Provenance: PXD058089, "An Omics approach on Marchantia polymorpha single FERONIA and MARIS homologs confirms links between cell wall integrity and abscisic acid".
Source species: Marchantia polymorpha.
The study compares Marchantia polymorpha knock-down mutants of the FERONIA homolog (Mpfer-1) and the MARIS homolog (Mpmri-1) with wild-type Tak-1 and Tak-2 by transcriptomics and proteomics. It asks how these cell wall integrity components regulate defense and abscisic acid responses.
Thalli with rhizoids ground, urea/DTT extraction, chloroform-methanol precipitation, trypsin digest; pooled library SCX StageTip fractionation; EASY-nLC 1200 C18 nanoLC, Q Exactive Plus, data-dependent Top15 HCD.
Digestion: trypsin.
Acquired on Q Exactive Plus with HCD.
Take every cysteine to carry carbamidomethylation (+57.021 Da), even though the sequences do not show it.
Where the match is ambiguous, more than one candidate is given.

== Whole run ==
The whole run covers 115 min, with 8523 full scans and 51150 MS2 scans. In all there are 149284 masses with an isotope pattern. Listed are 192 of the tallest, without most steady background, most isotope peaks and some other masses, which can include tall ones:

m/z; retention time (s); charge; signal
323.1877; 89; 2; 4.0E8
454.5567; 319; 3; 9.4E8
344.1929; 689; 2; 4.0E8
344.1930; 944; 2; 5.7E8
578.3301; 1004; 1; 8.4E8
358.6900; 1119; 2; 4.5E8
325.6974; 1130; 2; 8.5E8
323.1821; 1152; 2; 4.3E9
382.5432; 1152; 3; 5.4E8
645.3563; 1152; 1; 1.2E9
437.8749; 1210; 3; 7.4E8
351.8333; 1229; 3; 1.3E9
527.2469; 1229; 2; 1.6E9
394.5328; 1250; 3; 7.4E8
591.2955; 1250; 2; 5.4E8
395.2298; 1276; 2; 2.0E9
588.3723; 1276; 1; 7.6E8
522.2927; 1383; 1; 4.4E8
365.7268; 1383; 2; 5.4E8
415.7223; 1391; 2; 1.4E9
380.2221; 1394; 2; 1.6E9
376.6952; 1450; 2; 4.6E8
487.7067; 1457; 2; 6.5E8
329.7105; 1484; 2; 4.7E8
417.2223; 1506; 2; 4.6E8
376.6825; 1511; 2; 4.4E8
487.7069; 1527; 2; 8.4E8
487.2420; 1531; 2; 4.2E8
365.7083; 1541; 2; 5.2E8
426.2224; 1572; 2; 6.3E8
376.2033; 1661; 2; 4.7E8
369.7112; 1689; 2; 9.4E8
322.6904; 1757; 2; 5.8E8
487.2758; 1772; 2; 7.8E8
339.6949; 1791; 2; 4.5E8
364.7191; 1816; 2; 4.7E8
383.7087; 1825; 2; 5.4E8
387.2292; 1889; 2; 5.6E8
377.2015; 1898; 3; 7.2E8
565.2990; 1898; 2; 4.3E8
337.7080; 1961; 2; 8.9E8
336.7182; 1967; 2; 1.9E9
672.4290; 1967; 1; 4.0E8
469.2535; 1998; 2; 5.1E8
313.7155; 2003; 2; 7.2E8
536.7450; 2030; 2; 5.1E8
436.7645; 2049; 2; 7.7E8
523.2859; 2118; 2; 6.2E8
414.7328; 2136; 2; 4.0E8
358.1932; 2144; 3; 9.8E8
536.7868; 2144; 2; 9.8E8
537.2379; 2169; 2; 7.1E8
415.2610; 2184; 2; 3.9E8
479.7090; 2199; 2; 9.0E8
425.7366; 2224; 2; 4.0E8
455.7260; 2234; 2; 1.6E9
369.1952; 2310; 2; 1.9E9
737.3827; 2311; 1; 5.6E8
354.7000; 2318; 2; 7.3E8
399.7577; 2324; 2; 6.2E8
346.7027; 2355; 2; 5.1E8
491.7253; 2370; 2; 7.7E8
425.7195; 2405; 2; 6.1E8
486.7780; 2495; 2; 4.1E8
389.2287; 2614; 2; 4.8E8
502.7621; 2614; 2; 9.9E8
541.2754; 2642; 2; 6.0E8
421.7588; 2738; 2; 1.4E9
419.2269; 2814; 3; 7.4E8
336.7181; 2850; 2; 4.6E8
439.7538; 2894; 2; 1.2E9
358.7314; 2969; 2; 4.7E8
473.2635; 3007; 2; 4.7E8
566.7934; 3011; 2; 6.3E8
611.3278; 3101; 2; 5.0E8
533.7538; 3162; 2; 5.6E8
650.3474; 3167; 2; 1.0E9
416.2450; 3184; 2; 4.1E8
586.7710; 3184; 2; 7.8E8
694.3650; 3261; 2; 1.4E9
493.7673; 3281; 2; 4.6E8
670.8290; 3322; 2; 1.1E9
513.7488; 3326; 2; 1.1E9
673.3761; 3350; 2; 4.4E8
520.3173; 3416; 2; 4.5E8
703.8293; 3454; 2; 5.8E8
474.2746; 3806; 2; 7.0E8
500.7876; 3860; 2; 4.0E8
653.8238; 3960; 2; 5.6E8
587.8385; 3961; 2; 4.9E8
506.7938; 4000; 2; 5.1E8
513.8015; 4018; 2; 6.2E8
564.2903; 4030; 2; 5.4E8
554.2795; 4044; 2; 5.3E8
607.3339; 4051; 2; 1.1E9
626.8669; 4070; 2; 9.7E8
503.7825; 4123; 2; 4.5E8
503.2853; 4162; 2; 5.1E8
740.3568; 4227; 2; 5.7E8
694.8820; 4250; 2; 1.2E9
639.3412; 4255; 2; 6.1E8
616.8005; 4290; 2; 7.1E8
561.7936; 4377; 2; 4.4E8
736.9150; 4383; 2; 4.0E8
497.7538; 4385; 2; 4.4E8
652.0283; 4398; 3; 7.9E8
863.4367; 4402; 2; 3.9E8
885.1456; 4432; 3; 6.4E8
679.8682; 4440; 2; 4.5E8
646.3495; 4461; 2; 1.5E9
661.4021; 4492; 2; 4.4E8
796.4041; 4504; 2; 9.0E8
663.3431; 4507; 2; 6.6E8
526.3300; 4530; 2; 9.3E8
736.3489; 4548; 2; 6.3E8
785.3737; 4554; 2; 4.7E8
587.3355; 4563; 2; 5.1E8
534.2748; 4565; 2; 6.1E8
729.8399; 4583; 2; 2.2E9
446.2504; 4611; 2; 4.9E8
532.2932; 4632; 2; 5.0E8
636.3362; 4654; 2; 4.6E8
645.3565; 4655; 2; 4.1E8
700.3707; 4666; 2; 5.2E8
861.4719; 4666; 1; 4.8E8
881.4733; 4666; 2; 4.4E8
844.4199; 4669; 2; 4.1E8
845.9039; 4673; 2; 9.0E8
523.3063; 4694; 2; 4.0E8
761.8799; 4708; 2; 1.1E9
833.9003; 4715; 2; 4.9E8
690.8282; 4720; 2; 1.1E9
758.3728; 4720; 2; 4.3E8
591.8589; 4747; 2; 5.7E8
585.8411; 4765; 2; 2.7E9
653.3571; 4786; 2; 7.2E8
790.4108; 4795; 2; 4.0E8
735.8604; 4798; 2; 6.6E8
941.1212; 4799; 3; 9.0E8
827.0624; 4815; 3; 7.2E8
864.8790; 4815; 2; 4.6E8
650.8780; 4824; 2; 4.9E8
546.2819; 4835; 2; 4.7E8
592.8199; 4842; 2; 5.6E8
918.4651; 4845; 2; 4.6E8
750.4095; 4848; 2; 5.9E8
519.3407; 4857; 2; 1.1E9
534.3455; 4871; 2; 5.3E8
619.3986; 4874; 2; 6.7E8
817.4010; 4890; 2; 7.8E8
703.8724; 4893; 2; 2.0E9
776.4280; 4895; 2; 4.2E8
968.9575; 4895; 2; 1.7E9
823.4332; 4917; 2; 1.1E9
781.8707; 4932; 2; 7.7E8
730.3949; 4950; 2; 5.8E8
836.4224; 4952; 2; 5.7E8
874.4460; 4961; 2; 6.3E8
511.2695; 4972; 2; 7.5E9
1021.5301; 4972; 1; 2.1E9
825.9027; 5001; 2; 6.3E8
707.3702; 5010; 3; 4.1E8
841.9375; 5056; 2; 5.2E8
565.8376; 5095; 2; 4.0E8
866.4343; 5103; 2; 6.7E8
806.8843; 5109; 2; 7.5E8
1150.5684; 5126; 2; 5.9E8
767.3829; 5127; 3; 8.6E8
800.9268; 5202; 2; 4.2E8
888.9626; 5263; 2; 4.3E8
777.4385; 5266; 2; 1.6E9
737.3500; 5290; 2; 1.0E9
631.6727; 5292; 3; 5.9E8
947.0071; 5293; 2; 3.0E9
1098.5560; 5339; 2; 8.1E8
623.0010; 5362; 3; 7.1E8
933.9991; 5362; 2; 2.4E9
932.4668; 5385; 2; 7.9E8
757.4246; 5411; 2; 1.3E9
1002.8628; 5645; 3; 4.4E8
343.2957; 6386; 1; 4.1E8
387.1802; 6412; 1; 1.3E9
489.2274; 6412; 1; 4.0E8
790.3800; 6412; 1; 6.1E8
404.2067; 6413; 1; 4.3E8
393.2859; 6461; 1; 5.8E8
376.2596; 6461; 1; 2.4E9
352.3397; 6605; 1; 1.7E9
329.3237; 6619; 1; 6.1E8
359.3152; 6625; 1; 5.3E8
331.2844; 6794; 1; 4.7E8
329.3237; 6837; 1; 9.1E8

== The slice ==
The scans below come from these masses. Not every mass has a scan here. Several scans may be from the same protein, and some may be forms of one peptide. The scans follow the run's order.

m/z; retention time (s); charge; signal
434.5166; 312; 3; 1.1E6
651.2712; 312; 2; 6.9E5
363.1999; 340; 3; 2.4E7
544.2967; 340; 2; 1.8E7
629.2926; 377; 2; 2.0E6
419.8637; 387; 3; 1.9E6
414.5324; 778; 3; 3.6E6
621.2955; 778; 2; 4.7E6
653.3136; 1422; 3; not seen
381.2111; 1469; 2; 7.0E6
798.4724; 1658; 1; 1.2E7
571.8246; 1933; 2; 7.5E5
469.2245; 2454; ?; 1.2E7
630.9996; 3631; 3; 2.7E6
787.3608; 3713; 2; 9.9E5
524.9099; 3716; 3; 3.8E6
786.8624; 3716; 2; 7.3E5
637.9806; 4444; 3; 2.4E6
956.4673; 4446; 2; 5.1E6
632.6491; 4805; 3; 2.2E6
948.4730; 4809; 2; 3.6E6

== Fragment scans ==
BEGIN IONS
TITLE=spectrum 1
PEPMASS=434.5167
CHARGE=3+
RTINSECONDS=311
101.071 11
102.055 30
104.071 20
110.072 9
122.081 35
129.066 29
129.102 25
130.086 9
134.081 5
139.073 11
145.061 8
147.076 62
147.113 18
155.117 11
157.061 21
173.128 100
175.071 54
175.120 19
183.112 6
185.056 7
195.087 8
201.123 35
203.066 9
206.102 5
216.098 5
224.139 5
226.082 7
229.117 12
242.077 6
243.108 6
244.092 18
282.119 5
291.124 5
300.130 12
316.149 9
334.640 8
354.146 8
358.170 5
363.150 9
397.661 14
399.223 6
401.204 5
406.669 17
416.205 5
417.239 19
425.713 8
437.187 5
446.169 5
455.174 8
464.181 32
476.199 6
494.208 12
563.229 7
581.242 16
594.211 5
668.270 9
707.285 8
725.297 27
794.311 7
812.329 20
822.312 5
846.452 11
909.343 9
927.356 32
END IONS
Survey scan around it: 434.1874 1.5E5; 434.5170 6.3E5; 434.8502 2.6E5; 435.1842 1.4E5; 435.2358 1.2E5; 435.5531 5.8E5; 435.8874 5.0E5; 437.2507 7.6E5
What each peak is: 110.072 = imm(H) | 145.061 = internal SG | 147.076 = a2 | 157.061 = b2-H2O | 173.128 = internal SI-CO | 175.071 = b2 | 183.112 = internal SI-H2O | 185.056 = internal DS-H2O | 195.087 = internal GH | 201.123 = internal SI | 203.066 = internal DS | 229.117 = internal ID | 243.108 = y2 | 244.092 = b3-H2O | 282.119 = y3-H2O | 291.124 = y6²⁺ | 300.130 = y3 | 316.149 = internal SID | 334.640 = y7²⁺ | 354.146 = y8-H2O²⁺ | 363.150 = y8²⁺ | 397.661 = y9-H2O²⁺ | 406.669 = y9²⁺ | 437.187 = y4 | 455.174 = y10-H2O²⁺ | 464.181 = y10²⁺ | 476.199 = y5-H2O | 494.208 = y5 | 563.229 = y6-H2O | 581.242 = y6 | 668.270 = y7 | 707.285 = y8-H2O | 725.297 = y8 | 794.311 = y9-H2O | 812.329 = y9 | 909.343 = y10-H2O | 927.356 = y10
Sequences that fit:
1) SSSIDSGSSGHGHS (very strong)

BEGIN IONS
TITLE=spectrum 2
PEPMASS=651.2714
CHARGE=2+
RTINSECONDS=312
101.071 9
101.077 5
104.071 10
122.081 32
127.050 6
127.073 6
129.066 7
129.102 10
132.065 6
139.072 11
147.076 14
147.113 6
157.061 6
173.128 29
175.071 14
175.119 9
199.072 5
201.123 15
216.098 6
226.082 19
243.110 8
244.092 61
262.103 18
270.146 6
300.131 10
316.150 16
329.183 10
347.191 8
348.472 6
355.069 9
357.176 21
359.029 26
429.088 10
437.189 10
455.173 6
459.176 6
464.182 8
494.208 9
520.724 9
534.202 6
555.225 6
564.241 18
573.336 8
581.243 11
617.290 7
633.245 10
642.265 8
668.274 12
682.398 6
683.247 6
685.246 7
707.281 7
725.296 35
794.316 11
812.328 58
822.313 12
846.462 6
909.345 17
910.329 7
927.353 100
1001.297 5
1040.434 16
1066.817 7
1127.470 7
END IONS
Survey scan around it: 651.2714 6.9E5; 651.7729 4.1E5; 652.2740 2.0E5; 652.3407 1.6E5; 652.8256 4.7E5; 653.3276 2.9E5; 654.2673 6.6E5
Same neutral mass as scan 1, at another charge and at about the same time. The peaks in common include scan 1's y4, y5, y6, y7, y8, y9, y10 and y10²⁺.
What each peak is: 147.076 = a2 | 157.061 = b2-H2O | 173.128 = internal SI-CO | 175.071 = b2 | 201.123 = internal SI | 243.110 = y2 | 244.092 = b3-H2O | 262.103 = b3 | 300.131 = y3 | 316.150 = internal SID | 357.176 = b4-H2O | 437.189 = y4 | 455.173 = y10-H2O²⁺ | 464.182 = y10²⁺ | 494.208 = y5 | 520.724 = y11²⁺ | 564.241 = y12²⁺ | 581.243 = y6 | 642.265 = precursor-H2O²⁺ | 668.274 = y7 | 707.281 = y8-H2O | 725.296 = y8 | 794.316 = y9-H2O | 812.328 = y9 | 909.345 = y10-H2O | 927.353 = y10 | 1040.434 = y11 | 1127.470 = y12
Sequences that fit:
1) SSSIDSGSSGHGHS (very strong)

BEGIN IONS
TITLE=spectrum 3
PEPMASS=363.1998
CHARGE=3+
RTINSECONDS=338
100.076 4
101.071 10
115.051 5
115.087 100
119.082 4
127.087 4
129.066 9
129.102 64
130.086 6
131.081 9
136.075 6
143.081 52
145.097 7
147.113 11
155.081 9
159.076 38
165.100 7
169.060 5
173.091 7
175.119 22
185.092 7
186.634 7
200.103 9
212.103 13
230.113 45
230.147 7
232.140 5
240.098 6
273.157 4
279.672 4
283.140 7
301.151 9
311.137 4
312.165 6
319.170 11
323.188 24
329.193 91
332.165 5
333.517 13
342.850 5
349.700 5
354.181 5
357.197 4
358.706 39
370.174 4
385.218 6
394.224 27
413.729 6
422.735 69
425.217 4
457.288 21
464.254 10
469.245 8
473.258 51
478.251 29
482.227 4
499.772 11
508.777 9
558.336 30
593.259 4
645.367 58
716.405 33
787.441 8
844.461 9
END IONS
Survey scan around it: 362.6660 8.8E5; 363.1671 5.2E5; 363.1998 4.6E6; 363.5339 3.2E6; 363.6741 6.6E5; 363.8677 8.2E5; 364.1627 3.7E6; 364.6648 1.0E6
What each peak is: 101.071 = internal GA-CO | 115.087 = a2 | 127.087 = internal PG-CO | 129.066 = internal GA | 131.081 = internal TG-CO | 143.081 = b2 | 145.097 = internal AT-CO | 155.081 = internal PG | 159.076 = internal TG | 165.100 = y3²⁺ | 173.091 = internal AT | 175.119 = y1 | 200.103 = internal GAA | 212.103 = internal ATG-H2O | 230.113 = internal ATG | 230.147 = internal TK | 232.140 = y2 | 273.157 = a4 | 279.672 = y5²⁺ | 283.140 = b4-H2O | 301.151 = b4 | 312.165 = y3-NH3 | 323.188 = y6²⁺ | 329.193 = y3 | 349.700 = y7-H2O²⁺ | 354.181 = b5-H2O | 357.197 = precursor-H2O³⁺ | 358.706 = y7²⁺ | 385.218 = y8-H2O²⁺ | 394.224 = y8²⁺ | 413.729 = y9-H2O²⁺ | 422.735 = y9²⁺ | 425.217 = b6-H2O | 457.288 = y4 | 464.254 = y10-H2O²⁺ | 473.258 = y10²⁺ | 499.772 = y11-H2O²⁺ | 508.777 = y11²⁺ | 558.336 = y5 | 645.367 = y6 | 716.405 = y7 | 787.441 = y8 | 844.461 = y9
Sequences that fit:
1) AATGAASTKPGR (very strong)

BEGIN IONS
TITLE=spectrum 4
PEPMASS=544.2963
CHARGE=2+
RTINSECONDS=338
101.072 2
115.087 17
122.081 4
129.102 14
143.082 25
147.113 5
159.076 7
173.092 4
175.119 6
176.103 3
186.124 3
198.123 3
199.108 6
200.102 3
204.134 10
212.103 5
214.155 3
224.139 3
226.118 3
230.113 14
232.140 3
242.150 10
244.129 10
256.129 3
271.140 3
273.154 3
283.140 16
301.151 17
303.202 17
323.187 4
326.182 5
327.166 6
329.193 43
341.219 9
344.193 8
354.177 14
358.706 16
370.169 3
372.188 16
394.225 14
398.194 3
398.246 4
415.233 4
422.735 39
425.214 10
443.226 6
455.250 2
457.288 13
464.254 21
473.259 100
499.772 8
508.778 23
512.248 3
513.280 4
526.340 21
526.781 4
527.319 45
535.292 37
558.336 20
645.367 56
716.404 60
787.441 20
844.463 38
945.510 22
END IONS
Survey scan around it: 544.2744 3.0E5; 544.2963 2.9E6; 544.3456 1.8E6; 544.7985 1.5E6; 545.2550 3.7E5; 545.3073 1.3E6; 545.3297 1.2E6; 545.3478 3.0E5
Same neutral mass as scan 3, at another charge and at about the same time. The peaks in common include that scan's y7, y7²⁺, y8, y8²⁺, y9, y9²⁺, y10²⁺ and y11²⁺.
What each peak is: 115.087 = a2 | 143.082 = b2 | 159.076 = internal TG | 173.092 = internal AT | 175.119 = y1 | 200.102 = internal GAA | 212.103 = internal ATG-H2O | 226.118 = b3-H2O | 230.113 = internal ATG | 232.140 = y2 | 244.129 = b3 | 273.154 = a4 | 283.140 = b4-H2O | 301.151 = b4 | 323.187 = y6²⁺ | 329.193 = y3 | 344.193 = a5 | 354.177 = b5-H2O | 358.706 = y7²⁺ | 372.188 = b5 | 394.225 = y8²⁺ | 415.233 = a6 | 422.735 = y9²⁺ | 425.214 = b6-H2O | 443.226 = b6 | 457.288 = y4 | 464.254 = y10-H2O²⁺ | 473.259 = y10²⁺ | 499.772 = y11-H2O²⁺ | 508.778 = y11²⁺ | 512.248 = b7-H2O | 535.292 = precursor-H2O²⁺ | 558.336 = y5 | 645.367 = y6 | 716.404 = y7 | 787.441 = y8 | 844.463 = y9 | 945.510 = y10
Sequences that fit:
1) AATGAASTKPGR (very strong)

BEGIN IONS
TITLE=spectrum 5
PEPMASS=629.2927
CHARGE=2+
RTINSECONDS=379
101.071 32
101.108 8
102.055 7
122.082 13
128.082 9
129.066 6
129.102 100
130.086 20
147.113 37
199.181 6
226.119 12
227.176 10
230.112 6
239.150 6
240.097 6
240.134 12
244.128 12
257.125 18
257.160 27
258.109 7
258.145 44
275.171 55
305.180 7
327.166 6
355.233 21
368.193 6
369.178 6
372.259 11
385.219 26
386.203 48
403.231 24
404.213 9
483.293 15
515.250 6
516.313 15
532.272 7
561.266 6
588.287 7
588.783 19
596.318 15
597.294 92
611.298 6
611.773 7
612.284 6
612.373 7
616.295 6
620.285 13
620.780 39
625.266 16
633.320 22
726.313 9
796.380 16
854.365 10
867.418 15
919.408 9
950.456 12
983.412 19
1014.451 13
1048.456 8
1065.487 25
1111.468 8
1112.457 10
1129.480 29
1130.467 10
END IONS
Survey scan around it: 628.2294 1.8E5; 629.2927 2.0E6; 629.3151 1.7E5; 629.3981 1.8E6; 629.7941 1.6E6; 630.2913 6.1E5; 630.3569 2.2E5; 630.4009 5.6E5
What each peak is: 101.071 = imm(Q) | 101.108 = a1 | 102.055 = imm(E) | 129.102 = y1-H2O | 130.086 = y1-NH3 | 147.113 = y1 | 226.119 = b2-H2O | 230.112 = internal TQ | 240.097 = internal QE-H2O | 244.128 = b2 | 257.160 = y2-H2O | 258.109 = internal QE | 258.145 = y2-NH3 | 275.171 = y2 | 327.166 = b3-CH4SO | 386.203 = y3-H2O | 404.213 = y3 | 515.250 = y4-NH3 | 532.272 = y4 | 561.266 = b5-CH4SO | 597.294 = precursor-CH4SO²⁺ | 616.295 = y5-NH3 | 620.285 = precursor-H2O²⁺ | 620.780 = precursor-NH3²⁺ | 625.266 = b5 | 633.320 = y5 | 726.313 = b6 | 796.380 = y6 | 854.365 = b7 | 867.418 = y7 | 919.408 = b8-CH4SO | 950.456 = y8-CH4SO | 983.412 = b8 | 1014.451 = y8 | 1065.487 = y9-CH4SO | 1111.468 = b9 | 1112.457 = y9-NH3 | 1129.480 = y9
Sequences that fit:
1) KDM[+15.9949]AYTQEQK (very strong)

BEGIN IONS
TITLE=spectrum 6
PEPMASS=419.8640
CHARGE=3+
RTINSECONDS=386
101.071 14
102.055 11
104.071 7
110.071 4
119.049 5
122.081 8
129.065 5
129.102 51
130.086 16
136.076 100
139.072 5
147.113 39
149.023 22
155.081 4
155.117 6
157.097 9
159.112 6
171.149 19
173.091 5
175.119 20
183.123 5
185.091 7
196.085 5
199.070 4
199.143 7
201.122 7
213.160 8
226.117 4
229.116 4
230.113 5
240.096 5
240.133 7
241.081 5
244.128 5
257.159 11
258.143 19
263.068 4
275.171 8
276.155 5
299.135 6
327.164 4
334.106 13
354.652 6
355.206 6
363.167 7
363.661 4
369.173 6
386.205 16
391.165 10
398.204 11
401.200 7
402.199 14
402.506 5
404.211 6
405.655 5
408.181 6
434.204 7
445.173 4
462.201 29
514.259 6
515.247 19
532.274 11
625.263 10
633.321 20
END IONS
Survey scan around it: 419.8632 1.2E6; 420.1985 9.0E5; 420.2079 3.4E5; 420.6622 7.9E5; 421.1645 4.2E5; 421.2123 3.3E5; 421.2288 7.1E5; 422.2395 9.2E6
The same neutral mass as scan 5, at another charge and at about the same time. The peaks in common include scan 5's b2, b5, y1, y2, y3, y4 and y5.
What each peak is: 101.071 = imm(Q) | 102.055 = imm(E) | 129.102 = y1-H2O | 130.086 = y1-NH3 | 136.076 = imm(Y) | 147.113 = y1 | 196.085 = b3²⁺ | 226.117 = b2-H2O | 230.113 = internal TQ | 244.128 = b2 | 257.159 = y2-H2O | 258.143 = y2-NH3 | 263.068 = internal DM[+15.9949] | 275.171 = y2 | 327.164 = b3-CH4SO | 334.106 = internal DM[+15.9949]A | 354.652 = b6-H2O²⁺ | 363.167 = a3 | 363.661 = b6²⁺ | 386.205 = y3-H2O | 391.165 = b3 | 398.204 = b4-CH4SO | 404.211 = y3 | 434.204 = a4 | 445.173 = b4-NH3 | 462.201 = b4 | 514.259 = y4-H2O | 515.247 = y4-NH3 | 532.274 = y4 | 625.263 = b5 | 633.321 = y5
Sequences that fit:
1) KDM[+15.9949]AYTQEQK (very strong)

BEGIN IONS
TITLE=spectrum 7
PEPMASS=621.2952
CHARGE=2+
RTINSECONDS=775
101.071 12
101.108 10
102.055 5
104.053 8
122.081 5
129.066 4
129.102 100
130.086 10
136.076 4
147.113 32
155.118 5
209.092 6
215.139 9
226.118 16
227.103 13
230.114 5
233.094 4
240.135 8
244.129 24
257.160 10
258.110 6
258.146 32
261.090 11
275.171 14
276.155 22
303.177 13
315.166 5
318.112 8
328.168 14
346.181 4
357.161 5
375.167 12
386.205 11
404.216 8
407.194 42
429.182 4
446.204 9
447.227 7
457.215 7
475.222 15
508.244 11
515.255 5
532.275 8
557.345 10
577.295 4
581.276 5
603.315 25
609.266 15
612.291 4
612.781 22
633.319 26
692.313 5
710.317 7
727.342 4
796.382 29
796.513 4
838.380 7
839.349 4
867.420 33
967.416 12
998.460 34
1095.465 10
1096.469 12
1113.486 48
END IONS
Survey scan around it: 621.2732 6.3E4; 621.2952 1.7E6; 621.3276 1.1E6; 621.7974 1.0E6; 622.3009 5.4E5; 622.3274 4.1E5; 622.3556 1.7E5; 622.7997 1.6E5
Relative to scan 6, the neutral mass is about 15.99 Da lighter. Recurring here: that scan's b2, y1, y2, y3, y4 and y5. Shifted by that mass: that scan's b3 to 375.167, b4 to 446.204, b5 to 609.266.
What each peak is: 101.071 = imm(Q) | 101.108 = a1 | 102.055 = imm(E) | 104.053 = imm(M) | 129.102 = y1-H2O | 130.086 = y1-NH3 | 136.076 = imm(Y) | 147.113 = y1 | 226.118 = b2-H2O | 227.103 = b2-NH3 | 230.114 = internal TQ | 244.129 = b2 | 257.160 = y2-H2O | 258.110 = internal QE | 258.146 = y2-NH3 | 275.171 = y2 | 318.112 = internal DMA | 357.161 = b3-H2O | 375.167 = b3 | 386.205 = y3-H2O | 404.216 = y3 | 429.182 = b4-NH3 | 446.204 = b4 | 532.275 = y4 | 581.276 = a5 | 609.266 = b5 | 612.291 = precursor-H2O²⁺ | 612.781 = precursor-NH3²⁺ | 633.319 = y5 | 710.317 = b6 | 796.382 = y6 | 838.380 = b7 | 867.420 = y7 | 967.416 = b8 | 998.460 = y8 | 1096.469 = y9-NH3 | 1113.486 = y9
Sequences that fit:
1) KDMAYTQEQK (very strong)

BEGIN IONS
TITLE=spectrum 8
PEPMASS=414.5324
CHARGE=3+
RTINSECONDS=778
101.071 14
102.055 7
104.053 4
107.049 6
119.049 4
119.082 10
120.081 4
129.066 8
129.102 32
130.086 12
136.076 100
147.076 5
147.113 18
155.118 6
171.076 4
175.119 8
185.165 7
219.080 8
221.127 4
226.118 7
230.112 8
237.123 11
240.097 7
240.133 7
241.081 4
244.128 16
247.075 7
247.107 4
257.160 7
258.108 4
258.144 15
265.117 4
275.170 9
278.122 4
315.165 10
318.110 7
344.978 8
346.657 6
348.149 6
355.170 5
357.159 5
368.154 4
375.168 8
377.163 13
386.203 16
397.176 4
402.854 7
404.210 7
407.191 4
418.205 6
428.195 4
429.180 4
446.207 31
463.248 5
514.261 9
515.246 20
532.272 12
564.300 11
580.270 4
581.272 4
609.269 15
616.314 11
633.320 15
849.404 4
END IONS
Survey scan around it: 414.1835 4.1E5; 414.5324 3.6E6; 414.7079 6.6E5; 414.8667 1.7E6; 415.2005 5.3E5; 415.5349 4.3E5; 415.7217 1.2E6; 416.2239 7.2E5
Same neutral mass as scan 7, at another charge and at about the same time. Shared peaks include scan 7's b3, b4, b5, y1, y2, y3, y4 and y5.
What each peak is: 101.071 = imm(Q) | 102.055 = imm(E) | 104.053 = imm(M) | 129.102 = y1-H2O | 130.086 = y1-NH3 | 136.076 = imm(Y) | 147.113 = y1 | 219.080 = internal DM-CO | 226.118 = b2-H2O | 230.112 = internal TQ | 237.123 = internal YT-CO | 240.097 = internal QE-H2O | 244.128 = b2 | 247.075 = internal DM | 247.107 = internal YT-H2O | 257.160 = y2-H2O | 258.108 = internal QE | 258.144 = y2-NH3 | 265.117 = internal YT | 275.170 = y2 | 318.110 = internal DMA | 346.657 = b6-H2O²⁺ | 357.159 = b3-H2O | 375.168 = b3 | 386.203 = y3-H2O | 404.210 = y3 | 428.195 = b4-H2O | 429.180 = b4-NH3 | 446.207 = b4 | 514.261 = y4-H2O | 515.246 = y4-NH3 | 532.272 = y4 | 581.272 = a5 | 609.269 = b5 | 633.320 = y5 | 849.404 = y7-H2O
Sequences that fit:
1) KDMAYTQEQK (very strong)

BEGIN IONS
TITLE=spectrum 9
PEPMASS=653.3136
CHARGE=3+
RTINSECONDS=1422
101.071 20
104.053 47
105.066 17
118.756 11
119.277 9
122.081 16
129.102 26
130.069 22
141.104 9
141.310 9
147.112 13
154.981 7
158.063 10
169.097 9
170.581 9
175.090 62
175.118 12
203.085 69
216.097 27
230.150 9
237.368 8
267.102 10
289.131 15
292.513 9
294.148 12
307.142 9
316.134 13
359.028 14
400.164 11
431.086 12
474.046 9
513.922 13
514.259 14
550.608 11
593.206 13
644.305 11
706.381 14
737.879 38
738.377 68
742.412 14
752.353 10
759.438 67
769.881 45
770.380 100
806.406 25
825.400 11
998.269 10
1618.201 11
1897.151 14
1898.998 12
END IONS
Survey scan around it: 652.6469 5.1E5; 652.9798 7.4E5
What each peak is: none
Sequences that fit: unknown

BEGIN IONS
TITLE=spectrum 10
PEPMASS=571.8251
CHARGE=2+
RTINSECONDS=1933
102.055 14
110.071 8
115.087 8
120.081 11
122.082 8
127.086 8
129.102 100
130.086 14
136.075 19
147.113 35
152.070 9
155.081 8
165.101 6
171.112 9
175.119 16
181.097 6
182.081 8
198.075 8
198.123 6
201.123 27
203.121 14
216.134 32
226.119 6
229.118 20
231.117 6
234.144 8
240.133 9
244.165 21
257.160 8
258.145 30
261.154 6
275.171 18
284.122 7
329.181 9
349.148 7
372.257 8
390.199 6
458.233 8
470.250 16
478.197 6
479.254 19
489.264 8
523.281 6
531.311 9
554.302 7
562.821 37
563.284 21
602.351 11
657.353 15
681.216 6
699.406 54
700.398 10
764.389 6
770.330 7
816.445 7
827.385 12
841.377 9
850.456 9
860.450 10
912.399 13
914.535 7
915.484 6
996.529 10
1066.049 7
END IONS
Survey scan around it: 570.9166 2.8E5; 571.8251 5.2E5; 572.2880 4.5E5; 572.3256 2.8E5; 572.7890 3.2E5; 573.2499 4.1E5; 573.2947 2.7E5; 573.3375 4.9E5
What each peak is: 129.102 = y1-H2O | 130.086 = y1-NH3 | 147.113 = y1 | 201.123 = a2 | 216.134 = y2-H2O | 229.118 = b2 | 234.144 = y2 | 257.160 = y5-H2O²⁺ | 390.199 = b8-NH3²⁺ | 523.281 = b5-H2O | 531.311 = y5 | 562.821 = precursor-H2O²⁺ | 602.351 = y6 | 699.406 = y7 | 914.535 = y9 | 996.529 = b10
Sequences that fit:
1) DISKPAPSLSK (strong)

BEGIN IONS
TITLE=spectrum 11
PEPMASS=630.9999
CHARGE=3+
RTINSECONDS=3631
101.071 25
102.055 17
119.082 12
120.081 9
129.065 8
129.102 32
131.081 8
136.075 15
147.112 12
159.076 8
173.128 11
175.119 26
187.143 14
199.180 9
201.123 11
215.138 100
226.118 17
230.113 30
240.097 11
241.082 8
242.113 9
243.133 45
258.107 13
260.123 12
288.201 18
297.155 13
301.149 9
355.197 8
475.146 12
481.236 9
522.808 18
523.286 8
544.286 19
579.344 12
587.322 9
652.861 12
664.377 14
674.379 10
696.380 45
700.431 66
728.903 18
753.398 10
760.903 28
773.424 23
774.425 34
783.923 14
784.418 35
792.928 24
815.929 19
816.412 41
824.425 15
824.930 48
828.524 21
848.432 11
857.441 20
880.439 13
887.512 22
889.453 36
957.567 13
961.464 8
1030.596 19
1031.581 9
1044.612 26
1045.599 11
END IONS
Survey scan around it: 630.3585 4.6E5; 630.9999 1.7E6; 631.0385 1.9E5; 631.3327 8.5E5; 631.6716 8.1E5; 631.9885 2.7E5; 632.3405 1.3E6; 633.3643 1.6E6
What each peak is: 101.071 = imm(Q) | 102.055 = imm(E) | 173.128 = internal LS-CO | 175.119 = y1 | 201.123 = internal LS | 215.138 = a2 | 230.113 = internal EQ-CO | 240.097 = internal EQ-H2O | 243.133 = b2 | 258.107 = internal EQ | 288.201 = y2 | 355.197 = internal EKP | 522.808 = y9²⁺ | 579.344 = y10²⁺ | 652.861 = y11²⁺ | 664.377 = y12-CH4SO²⁺ | 696.380 = y12²⁺ | 700.431 = y6 | 728.903 = y13-CH4SO²⁺ | 760.903 = y13²⁺ | 792.928 = y14-CH4SO²⁺ | 815.929 = y14-H2O²⁺ | 816.412 = y14-NH3²⁺ | 824.930 = y14²⁺ | 828.524 = y7 | 880.439 = y15-H2O²⁺ | 889.453 = y15²⁺ | 957.567 = y8 | 1044.612 = y9
Sequences that fit:
1) IEQESM[+15.9949]LSEKPTTLLR (very strong)

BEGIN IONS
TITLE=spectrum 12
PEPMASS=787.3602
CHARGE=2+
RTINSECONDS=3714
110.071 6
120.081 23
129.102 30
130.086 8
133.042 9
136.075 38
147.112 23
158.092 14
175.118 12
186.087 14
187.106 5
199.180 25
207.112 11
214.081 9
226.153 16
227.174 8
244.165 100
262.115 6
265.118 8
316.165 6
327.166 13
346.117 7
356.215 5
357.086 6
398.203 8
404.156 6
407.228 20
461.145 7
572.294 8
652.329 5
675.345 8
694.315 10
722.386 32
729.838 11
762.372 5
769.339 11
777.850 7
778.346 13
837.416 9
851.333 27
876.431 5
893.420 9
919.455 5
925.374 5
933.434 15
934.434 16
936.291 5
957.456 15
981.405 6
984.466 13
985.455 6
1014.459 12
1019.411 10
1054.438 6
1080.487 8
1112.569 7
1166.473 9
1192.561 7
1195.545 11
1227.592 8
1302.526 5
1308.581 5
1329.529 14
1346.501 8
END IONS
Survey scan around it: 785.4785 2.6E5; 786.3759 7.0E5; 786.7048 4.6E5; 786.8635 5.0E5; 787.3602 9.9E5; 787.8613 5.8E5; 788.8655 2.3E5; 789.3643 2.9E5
What each peak is: 120.081 = imm(F) | 129.102 = y1-H2O | 130.086 = y1-NH3 | 133.042 = imm(C(cam)) | 136.075 = imm(Y) | 147.112 = y1 | 158.092 = a2 | 186.087 = b2 | 226.153 = y2-H2O | 244.165 = y2 | 316.165 = internal PAF | 346.117 = b3 | 404.156 = internal CDK | 407.228 = y3 | 461.145 = b4 | 694.315 = y11²⁺ | 722.386 = y6 | 729.838 = y12²⁺ | 777.850 = precursor-H2O²⁺ | 778.346 = precursor-NH3²⁺ | 837.416 = y7 | 851.333 = b7 | 984.466 = y8 | 1019.411 = b9 | 1112.569 = y9 | 1166.473 = b10 | 1227.592 = y10
Sequences that fit:
1) NACDKFDPAFYPK via the M+1 peak (very strong)

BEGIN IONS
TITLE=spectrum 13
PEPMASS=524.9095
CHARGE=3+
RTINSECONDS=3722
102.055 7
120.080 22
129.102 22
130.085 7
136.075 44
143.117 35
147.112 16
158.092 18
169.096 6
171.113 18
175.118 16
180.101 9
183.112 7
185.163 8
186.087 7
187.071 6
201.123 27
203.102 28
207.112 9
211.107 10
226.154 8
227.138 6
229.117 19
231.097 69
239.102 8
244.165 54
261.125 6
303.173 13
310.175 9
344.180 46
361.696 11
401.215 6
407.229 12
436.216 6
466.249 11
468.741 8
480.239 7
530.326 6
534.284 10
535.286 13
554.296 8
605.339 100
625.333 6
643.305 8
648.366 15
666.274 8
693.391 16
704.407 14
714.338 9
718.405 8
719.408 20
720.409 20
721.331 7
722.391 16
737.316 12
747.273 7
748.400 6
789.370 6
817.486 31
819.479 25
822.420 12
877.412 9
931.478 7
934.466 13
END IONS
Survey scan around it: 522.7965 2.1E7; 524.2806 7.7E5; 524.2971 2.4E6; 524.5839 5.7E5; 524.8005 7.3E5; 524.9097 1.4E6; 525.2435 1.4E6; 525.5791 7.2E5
What each peak is: 120.080 = imm(F) | 129.102 = y1-H2O | 130.085 = y1-NH3 | 136.075 = imm(Y) | 147.112 = y1 | 158.092 = a2 | 186.087 = b2 | 226.154 = y2-H2O | 227.138 = y2-NH3 | 244.165 = y2 | 361.696 = y6²⁺ | 407.229 = y3 | 554.296 = y4 | 625.333 = y5 | 721.331 = y12-NH3²⁺ | 722.391 = y6
Sequences that fit:
1) NACDKFDPAFYPK (very strong)
Probably co-isolated: TELVPAYVR (2+), giving 175.118 = y1 | 231.097 = b2 | 344.180 = b3 | 605.339 = y5 | 704.407 = y6 | 817.486 = y7

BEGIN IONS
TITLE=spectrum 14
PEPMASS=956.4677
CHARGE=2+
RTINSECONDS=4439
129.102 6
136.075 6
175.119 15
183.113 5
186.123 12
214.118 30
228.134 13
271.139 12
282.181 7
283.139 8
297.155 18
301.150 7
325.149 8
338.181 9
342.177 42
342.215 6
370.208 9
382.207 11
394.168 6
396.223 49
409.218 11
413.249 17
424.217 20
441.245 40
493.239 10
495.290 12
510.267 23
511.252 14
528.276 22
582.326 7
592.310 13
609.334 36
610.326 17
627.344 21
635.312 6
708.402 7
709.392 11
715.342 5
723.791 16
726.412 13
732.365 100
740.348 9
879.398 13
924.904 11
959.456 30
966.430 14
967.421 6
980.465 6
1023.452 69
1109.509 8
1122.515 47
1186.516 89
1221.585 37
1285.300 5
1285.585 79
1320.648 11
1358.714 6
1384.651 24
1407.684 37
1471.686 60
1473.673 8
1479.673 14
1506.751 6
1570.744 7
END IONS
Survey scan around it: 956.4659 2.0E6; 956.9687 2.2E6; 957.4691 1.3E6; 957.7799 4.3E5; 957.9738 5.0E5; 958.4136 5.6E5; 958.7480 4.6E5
What each peak is: 136.075 = imm(Y) | 175.119 = y1 | 186.123 = internal VN-CO | 214.118 = internal VN | 228.134 = b3 | 271.139 = internal GVN | 283.139 = internal NVS-H2O | 301.150 = internal NVS | 325.149 = b4-NH3 | 338.181 = y2 | 342.177 = b4 | 370.208 = internal GVNV | 409.218 = y3 | 413.249 = a5 | 424.217 = b5-NH3 | 441.245 = b5 | 510.267 = b6-H2O | 511.252 = b6-NH3 | 528.276 = b6 | 609.334 = b7-H2O | 627.344 = b7 | 635.312 = y5 | 708.402 = b8-H2O | 709.392 = b8-NH3 | 715.342 = y6-NH3 | 726.412 = b8 | 732.365 = y6 | 879.398 = y7 | 959.456 = y9-CH4SO | 966.430 = y8 | 1023.452 = y9 | 1122.515 = y10-CH4SO | 1186.516 = y10 | 1221.585 = y11-CH4SO | 1285.585 = y11 | 1320.648 = y12-CH4SO | 1384.651 = y12 | 1407.684 = y13-CH4SO | 1471.686 = y13 | 1506.751 = y14-CH4SO | 1570.744 = y14
Sequences that fit:
1) AGVNVSVVYGSM[+15.9949]PPEAYR (very strong)

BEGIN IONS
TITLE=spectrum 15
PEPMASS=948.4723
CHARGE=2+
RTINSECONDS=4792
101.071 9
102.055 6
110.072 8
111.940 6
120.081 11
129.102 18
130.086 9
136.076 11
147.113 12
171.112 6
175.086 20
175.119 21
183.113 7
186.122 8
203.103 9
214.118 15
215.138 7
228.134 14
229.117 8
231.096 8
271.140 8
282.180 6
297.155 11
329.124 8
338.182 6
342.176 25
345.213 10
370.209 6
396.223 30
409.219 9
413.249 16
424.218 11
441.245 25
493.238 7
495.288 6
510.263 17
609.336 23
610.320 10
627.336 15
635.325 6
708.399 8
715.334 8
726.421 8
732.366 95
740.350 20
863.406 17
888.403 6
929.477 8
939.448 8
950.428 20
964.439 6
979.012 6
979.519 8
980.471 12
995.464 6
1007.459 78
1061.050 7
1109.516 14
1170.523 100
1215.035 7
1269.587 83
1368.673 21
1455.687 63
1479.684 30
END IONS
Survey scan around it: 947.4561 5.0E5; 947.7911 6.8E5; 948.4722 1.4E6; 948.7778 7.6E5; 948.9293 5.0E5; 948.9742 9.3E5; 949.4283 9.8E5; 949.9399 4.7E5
Relative to scan 14, the neutral mass is about 15.99 Da lighter. Recurring here: scan 14's b3, b4, b5, b8, y1, y2, y3 and y6. Shifted by that mass: scan 14's y7 to 863.406, y9 to 1007.459, y10 to 1170.523, y11 to 1269.587, y13 to 1455.687.
What each peak is: 101.071 = a2 | 102.055 = imm(E) | 136.076 = imm(Y) | 175.119 = y1 | 186.122 = internal VN-CO | 214.118 = internal VN | 228.134 = b3 | 271.140 = internal GVN | 338.182 = y2 | 342.176 = b4 | 370.209 = internal GVNV | 409.219 = y3 | 413.249 = a5 | 424.218 = b5-NH3 | 441.245 = b5 | 510.263 = b6-H2O | 609.336 = b7-H2O | 610.320 = b7-NH3 | 708.399 = b8-H2O | 715.334 = y6-NH3 | 726.421 = b8 | 732.366 = y6 | 863.406 = y7 | 929.477 = b10-NH3 | 1007.459 = y9 | 1170.523 = y10 | 1269.587 = y11 | 1455.687 = y13
Sequences that fit:
1) AGVNVSVVYGSMPPEAYR (very strong)

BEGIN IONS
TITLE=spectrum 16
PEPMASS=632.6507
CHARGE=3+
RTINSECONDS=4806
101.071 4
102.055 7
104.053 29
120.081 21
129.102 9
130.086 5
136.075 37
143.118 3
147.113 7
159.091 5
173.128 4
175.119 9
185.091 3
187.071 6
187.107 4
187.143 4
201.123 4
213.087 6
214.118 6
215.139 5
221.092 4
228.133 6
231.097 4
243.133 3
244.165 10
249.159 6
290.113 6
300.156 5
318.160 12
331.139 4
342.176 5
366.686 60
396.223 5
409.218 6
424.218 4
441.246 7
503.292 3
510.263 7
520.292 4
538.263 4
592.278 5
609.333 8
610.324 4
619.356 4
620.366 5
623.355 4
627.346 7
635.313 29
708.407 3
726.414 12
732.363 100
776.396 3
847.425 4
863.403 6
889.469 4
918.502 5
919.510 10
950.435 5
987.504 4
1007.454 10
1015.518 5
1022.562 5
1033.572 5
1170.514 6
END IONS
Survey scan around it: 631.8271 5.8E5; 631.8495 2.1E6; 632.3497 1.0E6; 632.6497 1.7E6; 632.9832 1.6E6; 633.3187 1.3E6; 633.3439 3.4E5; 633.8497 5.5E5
Same neutral mass as scan 15, at another charge and at about the same time. Shared peaks include scan 15's b5, b8, y1, y3, y6, y7, y9 and y10.
What each peak is: 101.071 = a2 | 102.055 = imm(E) | 104.053 = imm(M) | 136.075 = imm(Y) | 175.119 = y1 | 187.107 = internal VS | 214.118 = internal VN | 221.092 = internal YG | 228.133 = b3 | 318.160 = y5²⁺ | 342.176 = b4 | 366.686 = y6²⁺ | 409.218 = y3 | 424.218 = b5-NH3 | 441.246 = b5 | 510.263 = b6-H2O | 538.263 = y4 | 609.333 = b7-H2O | 610.324 = b7-NH3 | 627.346 = b7 | 635.313 = y5 | 708.407 = b8-H2O | 726.414 = b8 | 732.363 = y6 | 863.403 = y7 | 889.469 = b9 | 950.435 = y8 | 1007.454 = y9 | 1015.518 = b11-H2O | 1170.514 = y10
Sequences that fit:
1) AGVNVSVVYGSMPPEAYR (very strong)

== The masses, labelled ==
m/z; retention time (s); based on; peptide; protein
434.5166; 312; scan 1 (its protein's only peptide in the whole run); SSSIDSGSSGHGHS; Protein kinase domain-containing protein (A0AAF6BXB4) (rests on one peptide)
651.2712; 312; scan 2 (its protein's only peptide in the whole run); SSSIDSGSSGHGHS; Protein kinase domain-containing protein (A0AAF6BXB4) (rests on one peptide)
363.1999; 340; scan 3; AATGAASTKPGR; coproporphyrinogen oxidase (A0A176VWI0)
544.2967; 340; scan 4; AATGAASTKPGR; coproporphyrinogen oxidase (A0A176VWI0)
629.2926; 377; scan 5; KDM[+15.9949]AYTQEQK; coproporphyrinogen oxidase (A0A176VWI0)
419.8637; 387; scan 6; KDM[+15.9949]AYTQEQK; coproporphyrinogen oxidase (A0A176VWI0)
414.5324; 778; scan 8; KDMAYTQEQK; coproporphyrinogen oxidase (A0A176VWI0)
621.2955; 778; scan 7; KDMAYTQEQK; coproporphyrinogen oxidase (A0A176VWI0)
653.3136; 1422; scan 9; unknown; -
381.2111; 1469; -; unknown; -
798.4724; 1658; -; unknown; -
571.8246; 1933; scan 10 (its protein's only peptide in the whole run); DISKPAPSLSK; Cytochrome b5 heme-binding domain-containing protein (A0A176W6I9) (rests on one peptide)
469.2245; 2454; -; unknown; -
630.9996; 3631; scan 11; IEQESM[+15.9949]LSEKPTTLLR; coproporphyrinogen oxidase (A0A176VWI0)
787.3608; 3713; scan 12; NACDKFDPAFYPK via the M+1 peak; coproporphyrinogen oxidase (A0A176VWI0)
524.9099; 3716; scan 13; NACDKFDPAFYPK; coproporphyrinogen oxidase (A0A176VWI0)
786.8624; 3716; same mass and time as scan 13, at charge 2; NACDKFDPAFYPK; coproporphyrinogen oxidase (A0A176VWI0)
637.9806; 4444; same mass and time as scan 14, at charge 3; AGVNVSVVYGSM[+15.9949]PPEAYR; coproporphyrinogen oxidase (A0A176VWI0)
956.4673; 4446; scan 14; AGVNVSVVYGSM[+15.9949]PPEAYR; coproporphyrinogen oxidase (A0A176VWI0)
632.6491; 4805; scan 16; AGVNVSVVYGSMPPEAYR; coproporphyrinogen oxidase (A0A176VWI0)
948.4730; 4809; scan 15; AGVNVSVVYGSMPPEAYR; coproporphyrinogen oxidase (A0A176VWI0)

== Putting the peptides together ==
- Scans 3, 4, 5, 6, 7, 8, 11, 12, 13, 14, 15 and 16: 5 peptides of coproporphyrinogen oxidase (AXG93_1615s1590, A0A176VWI0). These scans cover residues 87-102, 167-196, 267-279 and 338-347 of its 418 residues.